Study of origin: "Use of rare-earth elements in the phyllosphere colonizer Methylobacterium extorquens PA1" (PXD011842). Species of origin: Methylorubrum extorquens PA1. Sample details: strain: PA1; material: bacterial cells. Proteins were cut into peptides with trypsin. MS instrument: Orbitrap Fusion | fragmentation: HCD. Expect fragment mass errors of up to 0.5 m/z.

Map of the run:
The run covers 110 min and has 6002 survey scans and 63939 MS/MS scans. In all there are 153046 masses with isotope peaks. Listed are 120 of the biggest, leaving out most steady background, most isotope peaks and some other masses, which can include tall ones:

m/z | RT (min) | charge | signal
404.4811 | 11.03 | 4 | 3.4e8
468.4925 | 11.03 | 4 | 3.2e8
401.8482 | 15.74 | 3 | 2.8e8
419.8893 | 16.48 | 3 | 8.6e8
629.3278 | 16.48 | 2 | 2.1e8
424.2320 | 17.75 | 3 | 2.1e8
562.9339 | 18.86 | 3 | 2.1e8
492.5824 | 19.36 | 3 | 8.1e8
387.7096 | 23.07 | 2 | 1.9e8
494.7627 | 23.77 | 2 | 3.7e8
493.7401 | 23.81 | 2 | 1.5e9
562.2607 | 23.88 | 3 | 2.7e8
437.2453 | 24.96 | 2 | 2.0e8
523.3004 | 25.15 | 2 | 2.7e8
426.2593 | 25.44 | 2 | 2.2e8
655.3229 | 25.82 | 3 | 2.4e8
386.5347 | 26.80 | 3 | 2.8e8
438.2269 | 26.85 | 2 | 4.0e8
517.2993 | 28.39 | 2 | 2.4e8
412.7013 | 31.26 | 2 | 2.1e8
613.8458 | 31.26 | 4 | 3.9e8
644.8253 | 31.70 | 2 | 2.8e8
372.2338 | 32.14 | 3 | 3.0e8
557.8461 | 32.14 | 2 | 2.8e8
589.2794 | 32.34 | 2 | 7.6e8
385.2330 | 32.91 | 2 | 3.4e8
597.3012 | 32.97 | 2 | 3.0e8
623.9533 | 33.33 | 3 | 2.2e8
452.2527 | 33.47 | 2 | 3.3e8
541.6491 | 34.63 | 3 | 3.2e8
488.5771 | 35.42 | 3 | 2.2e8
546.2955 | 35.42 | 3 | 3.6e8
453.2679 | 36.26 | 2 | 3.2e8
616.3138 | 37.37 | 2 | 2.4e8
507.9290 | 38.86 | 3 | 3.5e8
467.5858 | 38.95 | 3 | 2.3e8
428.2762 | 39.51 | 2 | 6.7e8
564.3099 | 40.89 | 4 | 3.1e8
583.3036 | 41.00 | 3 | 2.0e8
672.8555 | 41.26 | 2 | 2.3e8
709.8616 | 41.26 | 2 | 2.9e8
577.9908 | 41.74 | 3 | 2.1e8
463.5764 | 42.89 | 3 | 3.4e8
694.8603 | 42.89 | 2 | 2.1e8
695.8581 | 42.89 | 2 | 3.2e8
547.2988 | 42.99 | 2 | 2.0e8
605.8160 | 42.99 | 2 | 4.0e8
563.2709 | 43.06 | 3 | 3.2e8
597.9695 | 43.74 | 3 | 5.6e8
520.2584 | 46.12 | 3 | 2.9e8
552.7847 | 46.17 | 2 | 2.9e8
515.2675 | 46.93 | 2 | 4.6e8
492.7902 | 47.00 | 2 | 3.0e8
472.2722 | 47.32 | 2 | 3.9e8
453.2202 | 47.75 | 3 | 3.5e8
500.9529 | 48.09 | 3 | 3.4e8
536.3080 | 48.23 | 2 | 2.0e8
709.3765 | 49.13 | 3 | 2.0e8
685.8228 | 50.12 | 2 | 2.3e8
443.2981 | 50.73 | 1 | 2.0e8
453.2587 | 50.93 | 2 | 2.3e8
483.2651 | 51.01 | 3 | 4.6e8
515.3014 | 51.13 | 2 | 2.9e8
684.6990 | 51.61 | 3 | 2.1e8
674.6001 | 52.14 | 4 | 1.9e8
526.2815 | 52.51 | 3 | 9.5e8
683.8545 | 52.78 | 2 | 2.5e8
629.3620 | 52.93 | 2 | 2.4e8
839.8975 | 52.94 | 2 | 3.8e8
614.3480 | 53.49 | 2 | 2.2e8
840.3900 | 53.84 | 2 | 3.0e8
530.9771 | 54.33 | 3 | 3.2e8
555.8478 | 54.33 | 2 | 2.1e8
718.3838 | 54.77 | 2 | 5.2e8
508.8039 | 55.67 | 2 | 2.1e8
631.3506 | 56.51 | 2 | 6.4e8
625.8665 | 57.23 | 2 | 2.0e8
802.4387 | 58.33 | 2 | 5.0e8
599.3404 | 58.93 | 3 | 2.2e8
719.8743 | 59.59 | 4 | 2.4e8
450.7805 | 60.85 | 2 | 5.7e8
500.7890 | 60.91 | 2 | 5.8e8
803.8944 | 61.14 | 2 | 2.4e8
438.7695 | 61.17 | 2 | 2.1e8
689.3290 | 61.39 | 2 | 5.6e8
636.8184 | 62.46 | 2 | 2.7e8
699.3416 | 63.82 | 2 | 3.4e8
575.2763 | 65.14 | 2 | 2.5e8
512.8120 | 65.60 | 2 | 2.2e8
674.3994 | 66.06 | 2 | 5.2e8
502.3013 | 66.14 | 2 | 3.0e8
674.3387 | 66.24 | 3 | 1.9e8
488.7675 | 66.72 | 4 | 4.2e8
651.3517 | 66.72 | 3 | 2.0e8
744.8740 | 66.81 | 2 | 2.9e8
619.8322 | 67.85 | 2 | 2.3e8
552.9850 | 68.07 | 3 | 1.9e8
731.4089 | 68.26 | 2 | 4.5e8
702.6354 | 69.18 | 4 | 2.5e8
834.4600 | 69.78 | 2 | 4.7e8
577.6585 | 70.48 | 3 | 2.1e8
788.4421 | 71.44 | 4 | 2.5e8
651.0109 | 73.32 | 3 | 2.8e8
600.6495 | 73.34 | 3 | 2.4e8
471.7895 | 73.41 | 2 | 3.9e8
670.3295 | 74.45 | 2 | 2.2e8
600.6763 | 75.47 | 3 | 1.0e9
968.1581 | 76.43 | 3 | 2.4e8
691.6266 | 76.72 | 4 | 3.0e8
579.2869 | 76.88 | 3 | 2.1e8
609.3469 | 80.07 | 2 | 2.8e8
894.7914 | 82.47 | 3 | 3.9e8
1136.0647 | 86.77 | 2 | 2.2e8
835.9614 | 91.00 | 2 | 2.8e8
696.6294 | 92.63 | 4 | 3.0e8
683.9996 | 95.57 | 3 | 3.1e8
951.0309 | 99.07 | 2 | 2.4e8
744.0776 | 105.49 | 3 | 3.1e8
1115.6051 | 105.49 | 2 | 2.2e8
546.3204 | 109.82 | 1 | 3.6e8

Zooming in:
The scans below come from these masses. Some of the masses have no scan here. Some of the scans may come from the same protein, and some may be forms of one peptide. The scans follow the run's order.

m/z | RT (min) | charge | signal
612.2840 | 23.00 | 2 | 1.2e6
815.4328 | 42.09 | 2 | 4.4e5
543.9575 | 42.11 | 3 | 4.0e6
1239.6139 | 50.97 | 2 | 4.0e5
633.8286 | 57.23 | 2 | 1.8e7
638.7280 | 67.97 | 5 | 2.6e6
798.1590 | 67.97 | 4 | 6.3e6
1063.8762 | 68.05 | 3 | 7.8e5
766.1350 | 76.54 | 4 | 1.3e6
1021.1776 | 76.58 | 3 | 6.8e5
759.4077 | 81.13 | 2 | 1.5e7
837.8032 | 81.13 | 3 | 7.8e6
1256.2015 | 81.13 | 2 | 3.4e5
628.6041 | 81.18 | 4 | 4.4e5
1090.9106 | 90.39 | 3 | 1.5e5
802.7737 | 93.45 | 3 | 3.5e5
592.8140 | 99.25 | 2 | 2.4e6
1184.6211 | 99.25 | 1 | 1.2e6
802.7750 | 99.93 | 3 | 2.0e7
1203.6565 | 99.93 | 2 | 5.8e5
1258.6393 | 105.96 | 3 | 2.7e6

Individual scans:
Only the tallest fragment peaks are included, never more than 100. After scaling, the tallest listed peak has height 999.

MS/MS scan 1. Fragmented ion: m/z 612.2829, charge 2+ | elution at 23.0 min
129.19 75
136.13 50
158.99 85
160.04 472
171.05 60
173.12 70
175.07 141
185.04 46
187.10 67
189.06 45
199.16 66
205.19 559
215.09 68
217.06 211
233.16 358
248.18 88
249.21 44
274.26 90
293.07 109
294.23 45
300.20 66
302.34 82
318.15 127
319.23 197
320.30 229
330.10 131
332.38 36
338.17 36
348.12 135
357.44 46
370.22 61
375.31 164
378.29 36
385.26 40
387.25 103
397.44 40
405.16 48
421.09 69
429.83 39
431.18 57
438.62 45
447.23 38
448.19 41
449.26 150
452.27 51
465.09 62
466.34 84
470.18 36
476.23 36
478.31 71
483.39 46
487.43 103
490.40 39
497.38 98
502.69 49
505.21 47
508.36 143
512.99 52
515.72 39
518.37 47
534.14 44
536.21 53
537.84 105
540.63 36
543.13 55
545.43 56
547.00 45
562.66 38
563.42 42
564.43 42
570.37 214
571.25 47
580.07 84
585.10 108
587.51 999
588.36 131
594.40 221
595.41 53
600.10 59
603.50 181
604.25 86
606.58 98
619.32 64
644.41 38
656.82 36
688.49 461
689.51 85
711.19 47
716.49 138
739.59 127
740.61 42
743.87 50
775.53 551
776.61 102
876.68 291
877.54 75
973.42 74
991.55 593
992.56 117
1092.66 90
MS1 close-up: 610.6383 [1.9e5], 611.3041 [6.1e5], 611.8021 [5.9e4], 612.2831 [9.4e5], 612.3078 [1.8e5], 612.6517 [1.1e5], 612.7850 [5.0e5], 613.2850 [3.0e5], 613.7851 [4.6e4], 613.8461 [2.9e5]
Labelled peaks:
mz,ion
587.51,y5
991.55,y9
205.19,a2
775.53,y7
688.49,y6
233.16,b2
876.68,y8
320.30,a3
570.37,y5-NH3
603.50,p-H2O^2
375.31,y3
449.26,b4
175.07,y1
716.49,b7-H2O
348.12,b3
330.10,b3-H2O
588.36,y5 M+1
992.56,y9 M+1
776.61,y7 M+1
1092.66,y10
274.26,y2
689.51,y6 M+1
877.54,y8 M+1
215.09,b2-H2O
619.32,b6-H2O
431.18,b4-H2O
536.21,b5
571.25,y5-NH3 M+1
518.37,b5-H2O
490.40,y4
Call: MTDTSTPDTVR - confident

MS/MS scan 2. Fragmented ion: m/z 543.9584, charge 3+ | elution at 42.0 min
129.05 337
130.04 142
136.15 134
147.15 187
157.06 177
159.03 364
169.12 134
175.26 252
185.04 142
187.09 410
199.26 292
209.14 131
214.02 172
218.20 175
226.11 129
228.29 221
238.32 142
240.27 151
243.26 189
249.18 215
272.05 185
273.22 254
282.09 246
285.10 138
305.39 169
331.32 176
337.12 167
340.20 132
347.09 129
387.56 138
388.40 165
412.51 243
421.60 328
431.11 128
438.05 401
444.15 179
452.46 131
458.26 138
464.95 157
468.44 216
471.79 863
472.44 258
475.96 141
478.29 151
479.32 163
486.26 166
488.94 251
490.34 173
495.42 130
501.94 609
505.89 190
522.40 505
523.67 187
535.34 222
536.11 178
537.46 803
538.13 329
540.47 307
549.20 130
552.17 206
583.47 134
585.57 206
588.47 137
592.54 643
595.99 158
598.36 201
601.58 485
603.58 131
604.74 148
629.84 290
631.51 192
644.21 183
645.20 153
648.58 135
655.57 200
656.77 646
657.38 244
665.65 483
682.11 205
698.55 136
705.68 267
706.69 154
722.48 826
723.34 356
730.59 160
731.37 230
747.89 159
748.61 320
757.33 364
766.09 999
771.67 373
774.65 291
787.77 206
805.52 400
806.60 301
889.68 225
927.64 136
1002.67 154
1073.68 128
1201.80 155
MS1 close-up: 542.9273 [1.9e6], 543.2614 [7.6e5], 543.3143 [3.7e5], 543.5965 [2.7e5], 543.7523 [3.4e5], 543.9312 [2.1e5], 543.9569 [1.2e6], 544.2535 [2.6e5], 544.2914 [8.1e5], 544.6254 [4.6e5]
Labelled peaks:
mz,ion
766.09,y14^2
722.48,y13^2
537.46,y10^2
501.94,y9^2
601.58,y11^2
665.65,y12^2
187.09,b2
159.03,a2
129.05,y1-H2O
538.13,p-H2O^3
273.22,a3
147.15,y1
331.32,y3
218.20,y2
479.32,b9^2
1201.80,y11
1002.67,y9
169.12,b2-H2O
1073.68,y10
Call: VSNQQAIDTARDLAK - confident

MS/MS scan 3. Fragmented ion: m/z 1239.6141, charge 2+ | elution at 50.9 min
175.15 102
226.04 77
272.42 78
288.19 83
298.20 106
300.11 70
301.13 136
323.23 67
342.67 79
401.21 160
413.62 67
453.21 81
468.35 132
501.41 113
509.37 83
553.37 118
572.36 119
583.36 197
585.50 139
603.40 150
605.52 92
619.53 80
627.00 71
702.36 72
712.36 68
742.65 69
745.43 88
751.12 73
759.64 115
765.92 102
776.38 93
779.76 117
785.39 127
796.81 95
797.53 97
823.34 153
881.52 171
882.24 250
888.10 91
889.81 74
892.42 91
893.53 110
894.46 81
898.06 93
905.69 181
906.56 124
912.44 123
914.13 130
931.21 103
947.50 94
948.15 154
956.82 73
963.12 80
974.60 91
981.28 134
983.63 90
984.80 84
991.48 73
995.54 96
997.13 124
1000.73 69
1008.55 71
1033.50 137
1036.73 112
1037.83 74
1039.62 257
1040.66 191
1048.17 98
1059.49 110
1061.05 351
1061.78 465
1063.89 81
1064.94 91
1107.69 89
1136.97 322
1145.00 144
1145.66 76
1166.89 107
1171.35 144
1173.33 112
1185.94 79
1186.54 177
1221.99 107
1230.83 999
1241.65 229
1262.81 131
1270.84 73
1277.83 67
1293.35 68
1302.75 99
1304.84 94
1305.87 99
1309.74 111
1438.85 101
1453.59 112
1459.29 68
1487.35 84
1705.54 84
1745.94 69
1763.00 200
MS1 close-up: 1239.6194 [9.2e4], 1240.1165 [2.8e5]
Labelled peaks:
mz,ion
1230.83,p-H2O^2
1061.78,y9
1061.05,y19^2
882.24,y15^2
1763.00,y15
585.50,b6
468.35,b5-H2O
1262.81,y11
785.39,a8
997.13,y17^2
553.37,y4
779.76,y6
893.53,y7
894.46,y7 M+1
1745.94,y15-NH3
Call: EIDGAVMPQQFSNPANPEIHRK - fairly confident

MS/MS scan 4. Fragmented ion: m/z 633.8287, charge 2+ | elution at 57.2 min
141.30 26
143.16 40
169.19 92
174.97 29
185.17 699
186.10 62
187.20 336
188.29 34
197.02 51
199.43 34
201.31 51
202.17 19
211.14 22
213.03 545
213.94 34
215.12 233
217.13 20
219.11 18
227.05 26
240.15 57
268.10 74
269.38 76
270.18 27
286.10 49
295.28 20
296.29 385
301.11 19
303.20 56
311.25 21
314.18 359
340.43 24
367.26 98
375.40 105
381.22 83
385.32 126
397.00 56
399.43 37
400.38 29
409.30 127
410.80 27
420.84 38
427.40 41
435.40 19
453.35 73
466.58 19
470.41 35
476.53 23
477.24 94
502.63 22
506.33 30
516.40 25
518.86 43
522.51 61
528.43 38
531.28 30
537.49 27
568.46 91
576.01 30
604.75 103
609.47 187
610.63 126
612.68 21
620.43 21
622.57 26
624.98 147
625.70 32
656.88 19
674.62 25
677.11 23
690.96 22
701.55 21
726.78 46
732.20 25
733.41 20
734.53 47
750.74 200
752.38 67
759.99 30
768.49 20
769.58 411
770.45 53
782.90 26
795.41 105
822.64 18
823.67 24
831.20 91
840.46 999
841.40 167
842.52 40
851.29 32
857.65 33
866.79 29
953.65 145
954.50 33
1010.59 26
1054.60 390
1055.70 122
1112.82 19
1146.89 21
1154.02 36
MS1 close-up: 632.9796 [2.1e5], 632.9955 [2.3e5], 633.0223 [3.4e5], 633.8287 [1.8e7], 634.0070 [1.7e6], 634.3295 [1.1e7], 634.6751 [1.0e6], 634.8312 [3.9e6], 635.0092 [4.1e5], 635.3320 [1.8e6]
Labelled peaks:
mz,ion
840.46,y7
185.17,a2
213.03,b2
769.58,y6
1054.60,y9
296.29,b3-H2O
314.18,b3
609.47,y5
841.40,y7 M+1
624.98,p-H2O^2
953.65,y8
409.30,b4-H2O
385.32,y6^2
1055.70,y9 M+1
375.40,y3
477.24,y8^2
568.46,y10-H2O^2
752.38,y6-NH3
522.51,y4
770.45,y6 M+1
427.40,b4
399.43,a4
954.50,y8 M+1
Call: IVTIAC(cam)SFAER - confident

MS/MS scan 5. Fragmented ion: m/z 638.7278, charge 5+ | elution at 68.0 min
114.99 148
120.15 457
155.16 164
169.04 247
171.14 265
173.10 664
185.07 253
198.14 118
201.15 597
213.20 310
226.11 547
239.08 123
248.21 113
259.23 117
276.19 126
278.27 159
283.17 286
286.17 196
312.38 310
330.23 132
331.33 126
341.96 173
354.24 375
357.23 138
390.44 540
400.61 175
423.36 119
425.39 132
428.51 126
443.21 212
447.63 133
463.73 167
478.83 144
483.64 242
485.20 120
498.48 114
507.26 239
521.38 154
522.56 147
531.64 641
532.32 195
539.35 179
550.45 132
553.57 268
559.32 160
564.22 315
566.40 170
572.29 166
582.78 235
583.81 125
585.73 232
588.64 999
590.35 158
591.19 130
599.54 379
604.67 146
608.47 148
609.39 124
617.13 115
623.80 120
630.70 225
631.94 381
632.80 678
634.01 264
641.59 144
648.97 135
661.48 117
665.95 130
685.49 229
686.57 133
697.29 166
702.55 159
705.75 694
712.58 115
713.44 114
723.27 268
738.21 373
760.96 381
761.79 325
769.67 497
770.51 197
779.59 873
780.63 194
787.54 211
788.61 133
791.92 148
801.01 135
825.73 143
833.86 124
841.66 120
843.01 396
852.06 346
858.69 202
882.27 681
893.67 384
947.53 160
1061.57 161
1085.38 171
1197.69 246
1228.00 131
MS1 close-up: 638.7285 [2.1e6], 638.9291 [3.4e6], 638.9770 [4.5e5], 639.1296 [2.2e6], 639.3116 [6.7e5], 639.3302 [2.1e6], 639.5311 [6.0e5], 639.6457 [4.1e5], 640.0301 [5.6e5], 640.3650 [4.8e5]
Compared with scan 3, this peptide measures about 711.39 Da heavier. Recurring here: scan 3's y4, y6, y7 and y15^2.
Labelled peaks:
mz,ion
588.64,y15^3 or y10^2
779.59,y6
882.27,y15^2
173.10,a2
531.64,y9^2
201.15,b2
390.44,y6^2
769.67,y13^2
120.15,F immonium
893.67,y7
599.54,b11^2
564.22,b10^2
553.57,y4
1197.69,b11
443.21,b4
780.63,y6 M+1
341.96,y5^2
947.53,y16^2 or y8-NH3
648.97,b12^2
330.23,b3
425.39,b4-H2O
833.86,y14^2
841.66,b7
423.36,y3-NH3
712.58,b6
Call: AEELLREIDGAVMPQQFSNPANPEIHRK - confident

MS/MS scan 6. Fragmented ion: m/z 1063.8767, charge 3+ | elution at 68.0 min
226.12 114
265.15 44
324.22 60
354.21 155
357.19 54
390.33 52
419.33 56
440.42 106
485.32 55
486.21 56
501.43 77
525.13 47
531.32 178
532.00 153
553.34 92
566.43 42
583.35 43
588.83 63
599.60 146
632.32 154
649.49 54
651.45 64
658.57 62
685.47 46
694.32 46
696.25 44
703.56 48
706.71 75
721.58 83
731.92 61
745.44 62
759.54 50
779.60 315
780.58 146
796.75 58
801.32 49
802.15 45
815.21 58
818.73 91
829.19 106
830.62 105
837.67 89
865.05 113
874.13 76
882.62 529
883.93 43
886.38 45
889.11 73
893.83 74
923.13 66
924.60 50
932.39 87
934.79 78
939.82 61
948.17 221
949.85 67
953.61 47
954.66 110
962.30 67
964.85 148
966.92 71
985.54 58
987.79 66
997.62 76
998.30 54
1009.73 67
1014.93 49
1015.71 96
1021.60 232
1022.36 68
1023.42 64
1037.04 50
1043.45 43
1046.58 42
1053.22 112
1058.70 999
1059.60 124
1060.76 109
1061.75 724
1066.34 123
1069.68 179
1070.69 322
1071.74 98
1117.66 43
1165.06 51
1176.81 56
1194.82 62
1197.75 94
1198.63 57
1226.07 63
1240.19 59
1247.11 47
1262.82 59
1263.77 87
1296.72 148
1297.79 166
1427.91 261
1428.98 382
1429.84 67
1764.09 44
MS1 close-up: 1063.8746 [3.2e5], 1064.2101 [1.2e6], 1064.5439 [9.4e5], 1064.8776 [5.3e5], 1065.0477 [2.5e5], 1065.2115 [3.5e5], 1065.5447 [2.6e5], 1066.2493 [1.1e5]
Same neutral mass as scan 5, in a different charge state and at about the same time. Recurring here: scan 5's b11, b11^2, y4, y6 and y6^2.
Labelled peaks:
mz,ion
1061.75,y9
779.60,y6
1427.91,b13
1069.68,b9
632.32,y16^3 or y11^2
1296.72,b12
964.85,b17^2
780.58,y6 M+1
599.60,b11^2
954.66,b8
440.42,y3
1197.75,b11
553.34,y4
1262.82,y11
1198.63,b11 M+1
390.33,y6^2
Call: AEELLREIDGAVMPQQFSNPANPEIHRK - fairly confident

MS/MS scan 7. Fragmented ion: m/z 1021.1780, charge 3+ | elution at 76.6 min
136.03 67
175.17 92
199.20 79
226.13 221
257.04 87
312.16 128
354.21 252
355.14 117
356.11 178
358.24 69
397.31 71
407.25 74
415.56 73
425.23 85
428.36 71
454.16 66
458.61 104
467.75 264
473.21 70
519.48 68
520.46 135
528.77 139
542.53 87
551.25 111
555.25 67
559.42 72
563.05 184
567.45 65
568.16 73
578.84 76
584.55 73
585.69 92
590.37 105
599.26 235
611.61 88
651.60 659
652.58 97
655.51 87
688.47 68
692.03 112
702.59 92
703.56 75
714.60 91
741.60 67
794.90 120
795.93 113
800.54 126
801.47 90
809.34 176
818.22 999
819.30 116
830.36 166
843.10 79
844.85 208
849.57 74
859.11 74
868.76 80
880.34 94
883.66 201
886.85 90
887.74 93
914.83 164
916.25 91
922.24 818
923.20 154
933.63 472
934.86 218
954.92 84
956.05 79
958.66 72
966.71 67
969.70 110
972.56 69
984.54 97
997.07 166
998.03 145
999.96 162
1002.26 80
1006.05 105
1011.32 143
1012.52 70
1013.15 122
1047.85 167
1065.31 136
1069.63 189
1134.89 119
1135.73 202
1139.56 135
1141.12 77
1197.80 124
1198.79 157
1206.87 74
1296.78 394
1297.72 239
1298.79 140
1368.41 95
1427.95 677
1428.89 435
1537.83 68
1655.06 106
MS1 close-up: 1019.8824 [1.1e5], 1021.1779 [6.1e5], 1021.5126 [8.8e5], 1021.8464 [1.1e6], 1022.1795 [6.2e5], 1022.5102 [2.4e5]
Against scan 5, the neutral mass is about 128.09 Da lighter. The peaks in common include scan 5's b11. Moved by the same mass, divided by the ion's charge: that scan's y6 to 651.60 (y5 here), y15^2 to 818.22 (y14^2 here).
Labelled peaks:
mz,ion
818.22,y14^2
1427.95,b13
651.60,y5
933.63,y8
1428.89,b13 M+1
1296.78,b12
1297.72,b12 M+1
883.66,y15^2
1069.63,b9
1047.85,y9
997.07,y18^2
1065.31,b19^2
312.16,y2 or b3-H2O
1197.80,b11
1134.89,y10
652.58,y5 M+1
175.17,y1
714.60,b13^2
425.23,y3 or b4-H2O
954.92,y25^3 or b8
568.16,y10^2
1537.83,y13
Call: AEELLREIDGAVMPQQFSNPANPEIHR - confident

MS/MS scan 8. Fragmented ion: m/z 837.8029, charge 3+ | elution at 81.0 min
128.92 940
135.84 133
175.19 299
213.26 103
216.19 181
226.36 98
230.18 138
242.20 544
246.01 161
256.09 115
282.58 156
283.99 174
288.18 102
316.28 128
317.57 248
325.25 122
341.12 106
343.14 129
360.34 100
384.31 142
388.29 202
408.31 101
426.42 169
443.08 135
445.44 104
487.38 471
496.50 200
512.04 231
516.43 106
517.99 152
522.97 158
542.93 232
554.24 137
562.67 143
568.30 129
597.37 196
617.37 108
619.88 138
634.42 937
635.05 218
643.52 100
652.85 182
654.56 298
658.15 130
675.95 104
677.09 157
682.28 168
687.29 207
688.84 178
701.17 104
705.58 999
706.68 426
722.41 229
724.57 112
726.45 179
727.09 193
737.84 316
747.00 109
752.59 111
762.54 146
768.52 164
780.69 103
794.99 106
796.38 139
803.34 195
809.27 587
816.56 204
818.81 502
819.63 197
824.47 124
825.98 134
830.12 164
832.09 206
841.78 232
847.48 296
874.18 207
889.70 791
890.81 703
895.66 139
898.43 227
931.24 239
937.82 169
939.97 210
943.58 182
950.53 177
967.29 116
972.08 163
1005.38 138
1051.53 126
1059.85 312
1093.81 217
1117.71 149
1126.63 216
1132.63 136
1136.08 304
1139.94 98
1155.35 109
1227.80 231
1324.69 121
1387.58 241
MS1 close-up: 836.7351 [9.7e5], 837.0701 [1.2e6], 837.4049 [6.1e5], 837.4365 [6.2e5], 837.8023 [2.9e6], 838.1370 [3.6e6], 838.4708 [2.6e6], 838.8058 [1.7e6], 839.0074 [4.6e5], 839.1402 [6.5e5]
Labelled peaks:
mz,ion
705.58,y7
634.42,y6
889.70,y9
809.27,y17^2
242.20,b2
818.81,y8
487.38,y5
706.68,y7 M+1
1059.85,y11
1136.08,y24^2
175.19,y1
1093.81,b11
939.97,b20^2
832.09,p-H2O^3
388.29,y4
819.63,y8 M+1
727.09,b15^2
895.66,b9
Call: LKPGGTLVEPTSGNTGIALAFVAAAR - confident

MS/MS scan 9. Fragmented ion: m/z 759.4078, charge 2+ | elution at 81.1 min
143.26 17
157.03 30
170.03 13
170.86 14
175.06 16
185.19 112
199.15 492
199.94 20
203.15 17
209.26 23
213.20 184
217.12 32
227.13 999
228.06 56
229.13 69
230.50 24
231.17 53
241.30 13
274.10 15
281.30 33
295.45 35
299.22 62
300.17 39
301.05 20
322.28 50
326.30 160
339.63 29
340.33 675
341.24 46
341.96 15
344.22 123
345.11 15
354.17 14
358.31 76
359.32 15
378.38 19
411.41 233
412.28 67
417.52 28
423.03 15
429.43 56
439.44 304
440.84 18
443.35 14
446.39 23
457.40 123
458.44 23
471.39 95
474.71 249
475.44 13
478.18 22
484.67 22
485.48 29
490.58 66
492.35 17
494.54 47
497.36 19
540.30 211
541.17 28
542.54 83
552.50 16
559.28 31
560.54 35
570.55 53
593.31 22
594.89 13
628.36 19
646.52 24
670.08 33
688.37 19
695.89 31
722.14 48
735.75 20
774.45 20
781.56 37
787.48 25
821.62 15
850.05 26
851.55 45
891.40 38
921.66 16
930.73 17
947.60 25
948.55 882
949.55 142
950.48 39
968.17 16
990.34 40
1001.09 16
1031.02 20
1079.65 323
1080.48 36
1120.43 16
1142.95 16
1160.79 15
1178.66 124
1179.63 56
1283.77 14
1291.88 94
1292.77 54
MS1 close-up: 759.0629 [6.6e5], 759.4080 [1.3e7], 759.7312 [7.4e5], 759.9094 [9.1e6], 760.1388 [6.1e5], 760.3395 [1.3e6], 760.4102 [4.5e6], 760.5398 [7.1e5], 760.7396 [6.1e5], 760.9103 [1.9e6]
Labelled peaks:
mz,ion
227.13,b2
948.55,y8
340.33,b3
199.15,a2
1079.65,y9
439.44,b4
474.71,y8^2
411.41,a4
540.30,y9^2
949.55,y8 M+1
1178.66,y10
1291.88,y11
542.54,a5
1179.63,y10 M+1
1292.77,y11 M+1
570.55,b5
322.28,b3-H2O
851.55,y7
1080.48,y9 M+1
646.52,y11^2
209.26,b2-H2O
Call: LILVMPETMSVER - confident

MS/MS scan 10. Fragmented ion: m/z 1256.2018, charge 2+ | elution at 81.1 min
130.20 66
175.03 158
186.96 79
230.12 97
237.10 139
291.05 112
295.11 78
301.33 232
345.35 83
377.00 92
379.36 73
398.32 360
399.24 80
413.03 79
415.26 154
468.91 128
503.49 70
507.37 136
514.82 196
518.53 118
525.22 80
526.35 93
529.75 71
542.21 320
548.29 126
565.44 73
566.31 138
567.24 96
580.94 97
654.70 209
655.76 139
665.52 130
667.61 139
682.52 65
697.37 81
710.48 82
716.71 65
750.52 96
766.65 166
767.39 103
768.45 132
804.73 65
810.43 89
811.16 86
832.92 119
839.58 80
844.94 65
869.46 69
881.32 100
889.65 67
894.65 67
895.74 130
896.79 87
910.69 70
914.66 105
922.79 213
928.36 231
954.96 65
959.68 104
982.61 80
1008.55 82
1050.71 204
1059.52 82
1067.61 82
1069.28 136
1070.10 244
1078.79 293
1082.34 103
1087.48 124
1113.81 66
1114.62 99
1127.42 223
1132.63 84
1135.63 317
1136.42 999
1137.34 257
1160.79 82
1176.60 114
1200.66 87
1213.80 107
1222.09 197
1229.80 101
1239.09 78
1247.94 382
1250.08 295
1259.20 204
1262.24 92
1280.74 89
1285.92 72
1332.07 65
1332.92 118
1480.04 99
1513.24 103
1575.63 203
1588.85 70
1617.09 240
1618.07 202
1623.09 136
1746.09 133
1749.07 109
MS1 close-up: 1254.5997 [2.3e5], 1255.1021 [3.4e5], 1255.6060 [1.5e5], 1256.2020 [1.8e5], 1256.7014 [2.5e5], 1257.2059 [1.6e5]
The same neutral mass as scan 8, at another charge and at about the same time. Shared peaks include scan 8's b9, y1, y9, y11 and y24^2.
Labelled peaks:
mz,ion
1135.63,y24^2
1617.09,y17
1618.07,y17 M+1
766.65,b8
175.03,y1
667.61,b7
1623.09,b17
1746.09,y18
895.74,b9
1087.48,y23^2
526.35,a6
896.79,b9 M+1
1059.52,y11
1160.79,y12
379.36,b4-NH3
889.65,y9
1332.07,y14
Call: LKPGGTLVEPTSGNTGIALAFVAAAR - fairly confident

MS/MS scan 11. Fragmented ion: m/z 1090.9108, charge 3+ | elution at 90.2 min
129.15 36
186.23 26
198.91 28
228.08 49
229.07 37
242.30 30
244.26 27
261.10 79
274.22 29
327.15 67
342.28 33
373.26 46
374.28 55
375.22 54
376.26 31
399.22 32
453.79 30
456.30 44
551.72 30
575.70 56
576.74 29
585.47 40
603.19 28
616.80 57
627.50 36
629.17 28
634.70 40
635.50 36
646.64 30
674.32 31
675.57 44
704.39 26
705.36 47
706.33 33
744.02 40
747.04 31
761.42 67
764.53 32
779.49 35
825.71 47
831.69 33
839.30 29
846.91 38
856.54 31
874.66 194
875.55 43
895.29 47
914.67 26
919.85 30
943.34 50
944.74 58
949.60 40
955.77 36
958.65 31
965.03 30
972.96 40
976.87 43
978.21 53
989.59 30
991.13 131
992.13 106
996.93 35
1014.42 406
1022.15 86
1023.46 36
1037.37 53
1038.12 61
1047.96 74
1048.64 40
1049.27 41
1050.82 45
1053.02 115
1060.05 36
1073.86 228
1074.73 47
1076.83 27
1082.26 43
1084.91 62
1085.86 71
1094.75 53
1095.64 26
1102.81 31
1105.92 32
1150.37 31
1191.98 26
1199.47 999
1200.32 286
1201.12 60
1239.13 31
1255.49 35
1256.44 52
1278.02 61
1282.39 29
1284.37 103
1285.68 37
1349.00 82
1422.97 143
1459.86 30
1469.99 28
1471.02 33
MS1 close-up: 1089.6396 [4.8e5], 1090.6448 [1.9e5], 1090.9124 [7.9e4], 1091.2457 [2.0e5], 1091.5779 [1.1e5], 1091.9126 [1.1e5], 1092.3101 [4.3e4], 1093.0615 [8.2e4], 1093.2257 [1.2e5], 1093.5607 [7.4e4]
Labelled peaks:
mz,ion
1199.47,y25^2
874.66,b8
1053.02,y32^3
1349.00,y28^2
1037.37,y21^2
875.55,b8 M+1
1102.81,y10
989.59,y9
914.67,y18^2
Call: DLAKFEGIPGGISTGGNVAAALELAGRPEFQGK - confident

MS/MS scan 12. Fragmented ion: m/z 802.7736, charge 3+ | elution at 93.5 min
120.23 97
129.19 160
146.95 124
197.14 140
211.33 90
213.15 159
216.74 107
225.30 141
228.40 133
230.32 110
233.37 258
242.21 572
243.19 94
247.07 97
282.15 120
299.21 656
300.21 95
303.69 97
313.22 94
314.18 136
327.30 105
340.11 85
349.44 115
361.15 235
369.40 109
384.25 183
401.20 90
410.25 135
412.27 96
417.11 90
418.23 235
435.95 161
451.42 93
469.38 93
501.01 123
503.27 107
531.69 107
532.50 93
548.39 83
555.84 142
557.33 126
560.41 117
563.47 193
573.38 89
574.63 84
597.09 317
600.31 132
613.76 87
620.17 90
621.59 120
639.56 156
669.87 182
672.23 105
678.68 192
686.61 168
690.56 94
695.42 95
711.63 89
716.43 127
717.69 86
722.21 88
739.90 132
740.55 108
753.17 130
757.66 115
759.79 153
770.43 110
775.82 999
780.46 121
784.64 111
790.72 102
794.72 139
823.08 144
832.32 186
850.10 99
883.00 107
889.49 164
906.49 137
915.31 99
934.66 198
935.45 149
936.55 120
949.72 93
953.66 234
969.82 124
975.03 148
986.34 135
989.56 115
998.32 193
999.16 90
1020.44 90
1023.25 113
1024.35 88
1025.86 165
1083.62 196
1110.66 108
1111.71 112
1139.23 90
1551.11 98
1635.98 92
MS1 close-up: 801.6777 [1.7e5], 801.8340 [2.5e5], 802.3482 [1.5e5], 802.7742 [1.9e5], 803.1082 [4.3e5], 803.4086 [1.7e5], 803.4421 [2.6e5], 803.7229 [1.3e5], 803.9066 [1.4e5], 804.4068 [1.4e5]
Labelled peaks:
mz,ion
775.82,y14^2
299.21,b3
242.21,b2
597.09,b7
998.32,y19^2
832.32,y15^2
129.19,y1-H2O
969.82,y18^2
146.95,y1
282.15,b3-NH3
757.66,y7
1110.66,y10
120.23,F immonium
412.27,b4
469.38,b5
717.69,b14^2
Call: IQGIGAGFIPDNLHTDILDGVLK - confident

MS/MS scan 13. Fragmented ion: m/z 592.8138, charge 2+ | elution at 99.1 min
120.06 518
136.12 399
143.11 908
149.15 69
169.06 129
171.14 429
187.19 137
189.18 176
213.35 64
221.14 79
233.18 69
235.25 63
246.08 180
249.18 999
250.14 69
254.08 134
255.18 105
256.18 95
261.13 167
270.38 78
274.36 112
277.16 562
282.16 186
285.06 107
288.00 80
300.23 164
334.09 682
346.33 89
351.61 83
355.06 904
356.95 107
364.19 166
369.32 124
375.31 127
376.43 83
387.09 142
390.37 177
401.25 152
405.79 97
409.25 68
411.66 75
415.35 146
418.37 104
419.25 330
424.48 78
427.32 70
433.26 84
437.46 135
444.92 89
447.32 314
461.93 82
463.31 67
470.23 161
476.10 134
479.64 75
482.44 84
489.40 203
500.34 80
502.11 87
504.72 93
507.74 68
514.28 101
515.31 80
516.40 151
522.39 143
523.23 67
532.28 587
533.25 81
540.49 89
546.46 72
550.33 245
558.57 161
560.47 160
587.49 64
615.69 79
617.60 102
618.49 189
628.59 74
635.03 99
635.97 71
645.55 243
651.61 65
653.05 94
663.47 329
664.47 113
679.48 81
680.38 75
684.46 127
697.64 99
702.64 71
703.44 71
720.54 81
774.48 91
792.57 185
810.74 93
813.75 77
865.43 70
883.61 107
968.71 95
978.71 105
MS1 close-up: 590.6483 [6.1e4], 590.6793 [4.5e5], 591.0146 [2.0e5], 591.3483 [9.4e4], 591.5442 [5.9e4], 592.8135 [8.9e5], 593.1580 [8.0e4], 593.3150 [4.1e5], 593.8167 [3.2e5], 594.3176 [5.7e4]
Labelled peaks:
mz,ion
249.18,a2
532.28,b5-H2O
277.16,b2
120.06,F immonium
171.14,y2-H2O
663.47,b6
550.33,b5
246.08,y3
189.18,y2
364.19,b3
375.31,y4
664.47,b6 M+1
433.26,b4-H2O
533.25,b5-H2O M+1
Call: YISSVLFEGIG - confident

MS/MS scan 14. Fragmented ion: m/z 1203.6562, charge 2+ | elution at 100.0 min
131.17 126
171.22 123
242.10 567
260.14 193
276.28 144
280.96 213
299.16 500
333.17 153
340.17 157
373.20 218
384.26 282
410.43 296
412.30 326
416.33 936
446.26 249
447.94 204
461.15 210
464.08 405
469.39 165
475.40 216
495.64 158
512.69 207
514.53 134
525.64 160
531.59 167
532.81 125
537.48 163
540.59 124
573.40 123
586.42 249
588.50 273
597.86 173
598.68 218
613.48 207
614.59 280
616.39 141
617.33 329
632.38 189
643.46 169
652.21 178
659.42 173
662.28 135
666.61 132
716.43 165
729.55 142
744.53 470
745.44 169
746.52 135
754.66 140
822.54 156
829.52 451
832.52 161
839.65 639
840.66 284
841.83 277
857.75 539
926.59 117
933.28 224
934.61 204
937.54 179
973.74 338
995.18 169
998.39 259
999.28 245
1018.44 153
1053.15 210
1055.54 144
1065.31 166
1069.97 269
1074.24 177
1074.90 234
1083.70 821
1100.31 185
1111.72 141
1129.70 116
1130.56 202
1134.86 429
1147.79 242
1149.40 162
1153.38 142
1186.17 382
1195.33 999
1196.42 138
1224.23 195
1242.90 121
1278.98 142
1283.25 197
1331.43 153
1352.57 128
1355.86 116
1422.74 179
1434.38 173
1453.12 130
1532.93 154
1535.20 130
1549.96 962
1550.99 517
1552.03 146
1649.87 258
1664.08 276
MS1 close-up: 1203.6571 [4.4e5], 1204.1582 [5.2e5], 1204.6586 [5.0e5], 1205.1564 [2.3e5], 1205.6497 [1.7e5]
The same neutral mass as scan 12, in a different charge state, but 6 min later. The peaks in common include scan 12's b2, b3, b4, b5 and y19^2.
Labelled peaks:
mz,ion
1549.96,y14
416.33,y4
839.65,b9-H2O
242.10,b2
857.75,b9
1550.99,y14 M+1
299.16,b3
744.53,b8
829.52,a9
973.74,y9
412.30,b4
384.26,a4
998.39,y19^2
1649.87,b16
260.14,y2
937.54,b10-NH3
745.44,b8 M+1
531.59,y5
716.43,a8
469.39,b5
1532.93,y14-NH3
540.59,b6
926.59,a10
Call: IQGIGAGFIPDNLHTDILDGVLK - confident

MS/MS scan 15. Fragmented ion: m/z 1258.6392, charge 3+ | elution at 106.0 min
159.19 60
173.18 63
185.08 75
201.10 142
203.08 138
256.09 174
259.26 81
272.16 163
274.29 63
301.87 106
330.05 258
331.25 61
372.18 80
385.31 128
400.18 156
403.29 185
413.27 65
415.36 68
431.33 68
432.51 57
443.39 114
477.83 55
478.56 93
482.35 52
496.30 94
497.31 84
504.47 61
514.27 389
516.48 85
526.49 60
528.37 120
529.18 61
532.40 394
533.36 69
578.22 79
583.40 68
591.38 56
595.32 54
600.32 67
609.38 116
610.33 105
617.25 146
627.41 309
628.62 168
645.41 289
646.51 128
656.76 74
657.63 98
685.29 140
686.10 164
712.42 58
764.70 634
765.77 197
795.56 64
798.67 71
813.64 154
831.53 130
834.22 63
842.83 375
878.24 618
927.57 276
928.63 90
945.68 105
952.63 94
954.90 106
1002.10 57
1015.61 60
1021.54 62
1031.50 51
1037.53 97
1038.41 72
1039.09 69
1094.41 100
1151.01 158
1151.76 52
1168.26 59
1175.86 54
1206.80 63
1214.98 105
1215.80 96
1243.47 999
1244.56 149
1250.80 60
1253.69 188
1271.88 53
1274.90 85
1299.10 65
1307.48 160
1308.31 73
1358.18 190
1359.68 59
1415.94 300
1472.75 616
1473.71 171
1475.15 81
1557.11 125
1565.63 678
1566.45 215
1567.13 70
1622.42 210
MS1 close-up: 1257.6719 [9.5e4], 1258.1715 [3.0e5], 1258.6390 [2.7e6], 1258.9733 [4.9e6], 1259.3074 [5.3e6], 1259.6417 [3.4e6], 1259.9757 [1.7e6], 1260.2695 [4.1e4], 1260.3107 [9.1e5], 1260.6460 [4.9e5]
Labelled peaks:
mz,ion
1243.47,y26^2
1565.63,y31^2
764.70,y16^2
878.24,y19^2
1472.75,y30^2
532.40,b5
514.27,b5-H2O
842.83,y18^2
627.41,b6-H2O
645.41,b6
927.57,y20^2 or b8-H2O
1358.18,y28^2
403.29,b4
256.09,b3-H2O
272.16,y2
1307.48,y27^2
1151.01,y24^2
400.18,y3 or y7^2
203.08,b2
831.53,b7
646.51,b6 M+1
385.31,b4-H2O
528.37,y10^2
954.90,y9
945.68,b8
1214.98,y25^2
1094.41,y23^2
578.22,y11^2
185.08,b2-H2O
798.67,y7
533.36,b5 M+1
274.29,b3
159.19,W immonium
477.83,y9^2
Call: TTAEEIWNDTQGQLDAFVAGVGTGGTVTGVGEVLKPR - confident

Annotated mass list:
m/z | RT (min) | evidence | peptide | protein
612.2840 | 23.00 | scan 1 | MTDTSTPDTVR | cysteine synthase (A0A1S1P688)
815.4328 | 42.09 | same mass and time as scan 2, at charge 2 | VSNQQAIDTARDLAK | cysteine synthase (A0A1S1P688)
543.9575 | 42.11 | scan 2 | VSNQQAIDTARDLAK | cysteine synthase (A0A1S1P688)
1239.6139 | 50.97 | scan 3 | EIDGAVMPQQFSNPANPEIHRK | cysteine synthase (A0A1S1P688)
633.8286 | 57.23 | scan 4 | IVTIAC(cam)SFAER | cysteine synthase (A0A1S1P688)
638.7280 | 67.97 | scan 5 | AEELLREIDGAVMPQQFSNPANPEIHRK | cysteine synthase (A0A1S1P688)
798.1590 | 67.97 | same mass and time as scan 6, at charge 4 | AEELLREIDGAVMPQQFSNPANPEIHRK | cysteine synthase (A0A1S1P688)
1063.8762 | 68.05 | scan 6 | AEELLREIDGAVMPQQFSNPANPEIHRK | cysteine synthase (A0A1S1P688)
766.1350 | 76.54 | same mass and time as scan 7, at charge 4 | AEELLREIDGAVMPQQFSNPANPEIHR | cysteine synthase (A0A1S1P688)
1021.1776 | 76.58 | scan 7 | AEELLREIDGAVMPQQFSNPANPEIHR | cysteine synthase (A0A1S1P688)
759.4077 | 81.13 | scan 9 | LILVMPETMSVER | cysteine synthase (A0A1S1P688)
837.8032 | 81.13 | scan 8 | LKPGGTLVEPTSGNTGIALAFVAAAR | cysteine synthase (A0A1S1P688)
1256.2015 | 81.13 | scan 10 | LKPGGTLVEPTSGNTGIALAFVAAAR | cysteine synthase (A0A1S1P688)
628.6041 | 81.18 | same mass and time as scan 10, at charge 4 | LKPGGTLVEPTSGNTGIALAFVAAAR | cysteine synthase (A0A1S1P688)
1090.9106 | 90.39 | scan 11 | DLAKFEGIPGGISTGGNVAAALELAGRPEFQGK | cysteine synthase (A0A1S1P688)
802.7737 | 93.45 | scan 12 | IQGIGAGFIPDNLHTDILDGVLK | cysteine synthase (A0A1S1P688)
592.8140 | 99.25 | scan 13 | YISSVLFEGIG | cysteine synthase (A0A1S1P688)
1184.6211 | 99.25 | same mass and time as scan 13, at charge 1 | YISSVLFEGIG | cysteine synthase (A0A1S1P688)
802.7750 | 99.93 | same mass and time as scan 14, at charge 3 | IQGIGAGFIPDNLHTDILDGVLK | cysteine synthase (A0A1S1P688)
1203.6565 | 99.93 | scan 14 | IQGIGAGFIPDNLHTDILDGVLK | cysteine synthase (A0A1S1P688)
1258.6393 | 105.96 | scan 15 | TTAEEIWNDTQGQLDAFVAGVGTGGTVTGVGEVLKPR | cysteine synthase (A0A1S1P688)

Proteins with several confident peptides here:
- Scans 1, 2, 3, 4, 5, 6, 7, 8, 9, 10, 11, 12, 13, 14 and 15: 12 peptides of cysteine synthase (BK022_11395, A0A1S1P688, Methylorubrum extorquens). These scans cover residues 1-11, 78-103, 107-119, 146-210, 237-303 and 305-326 of its 326 residues.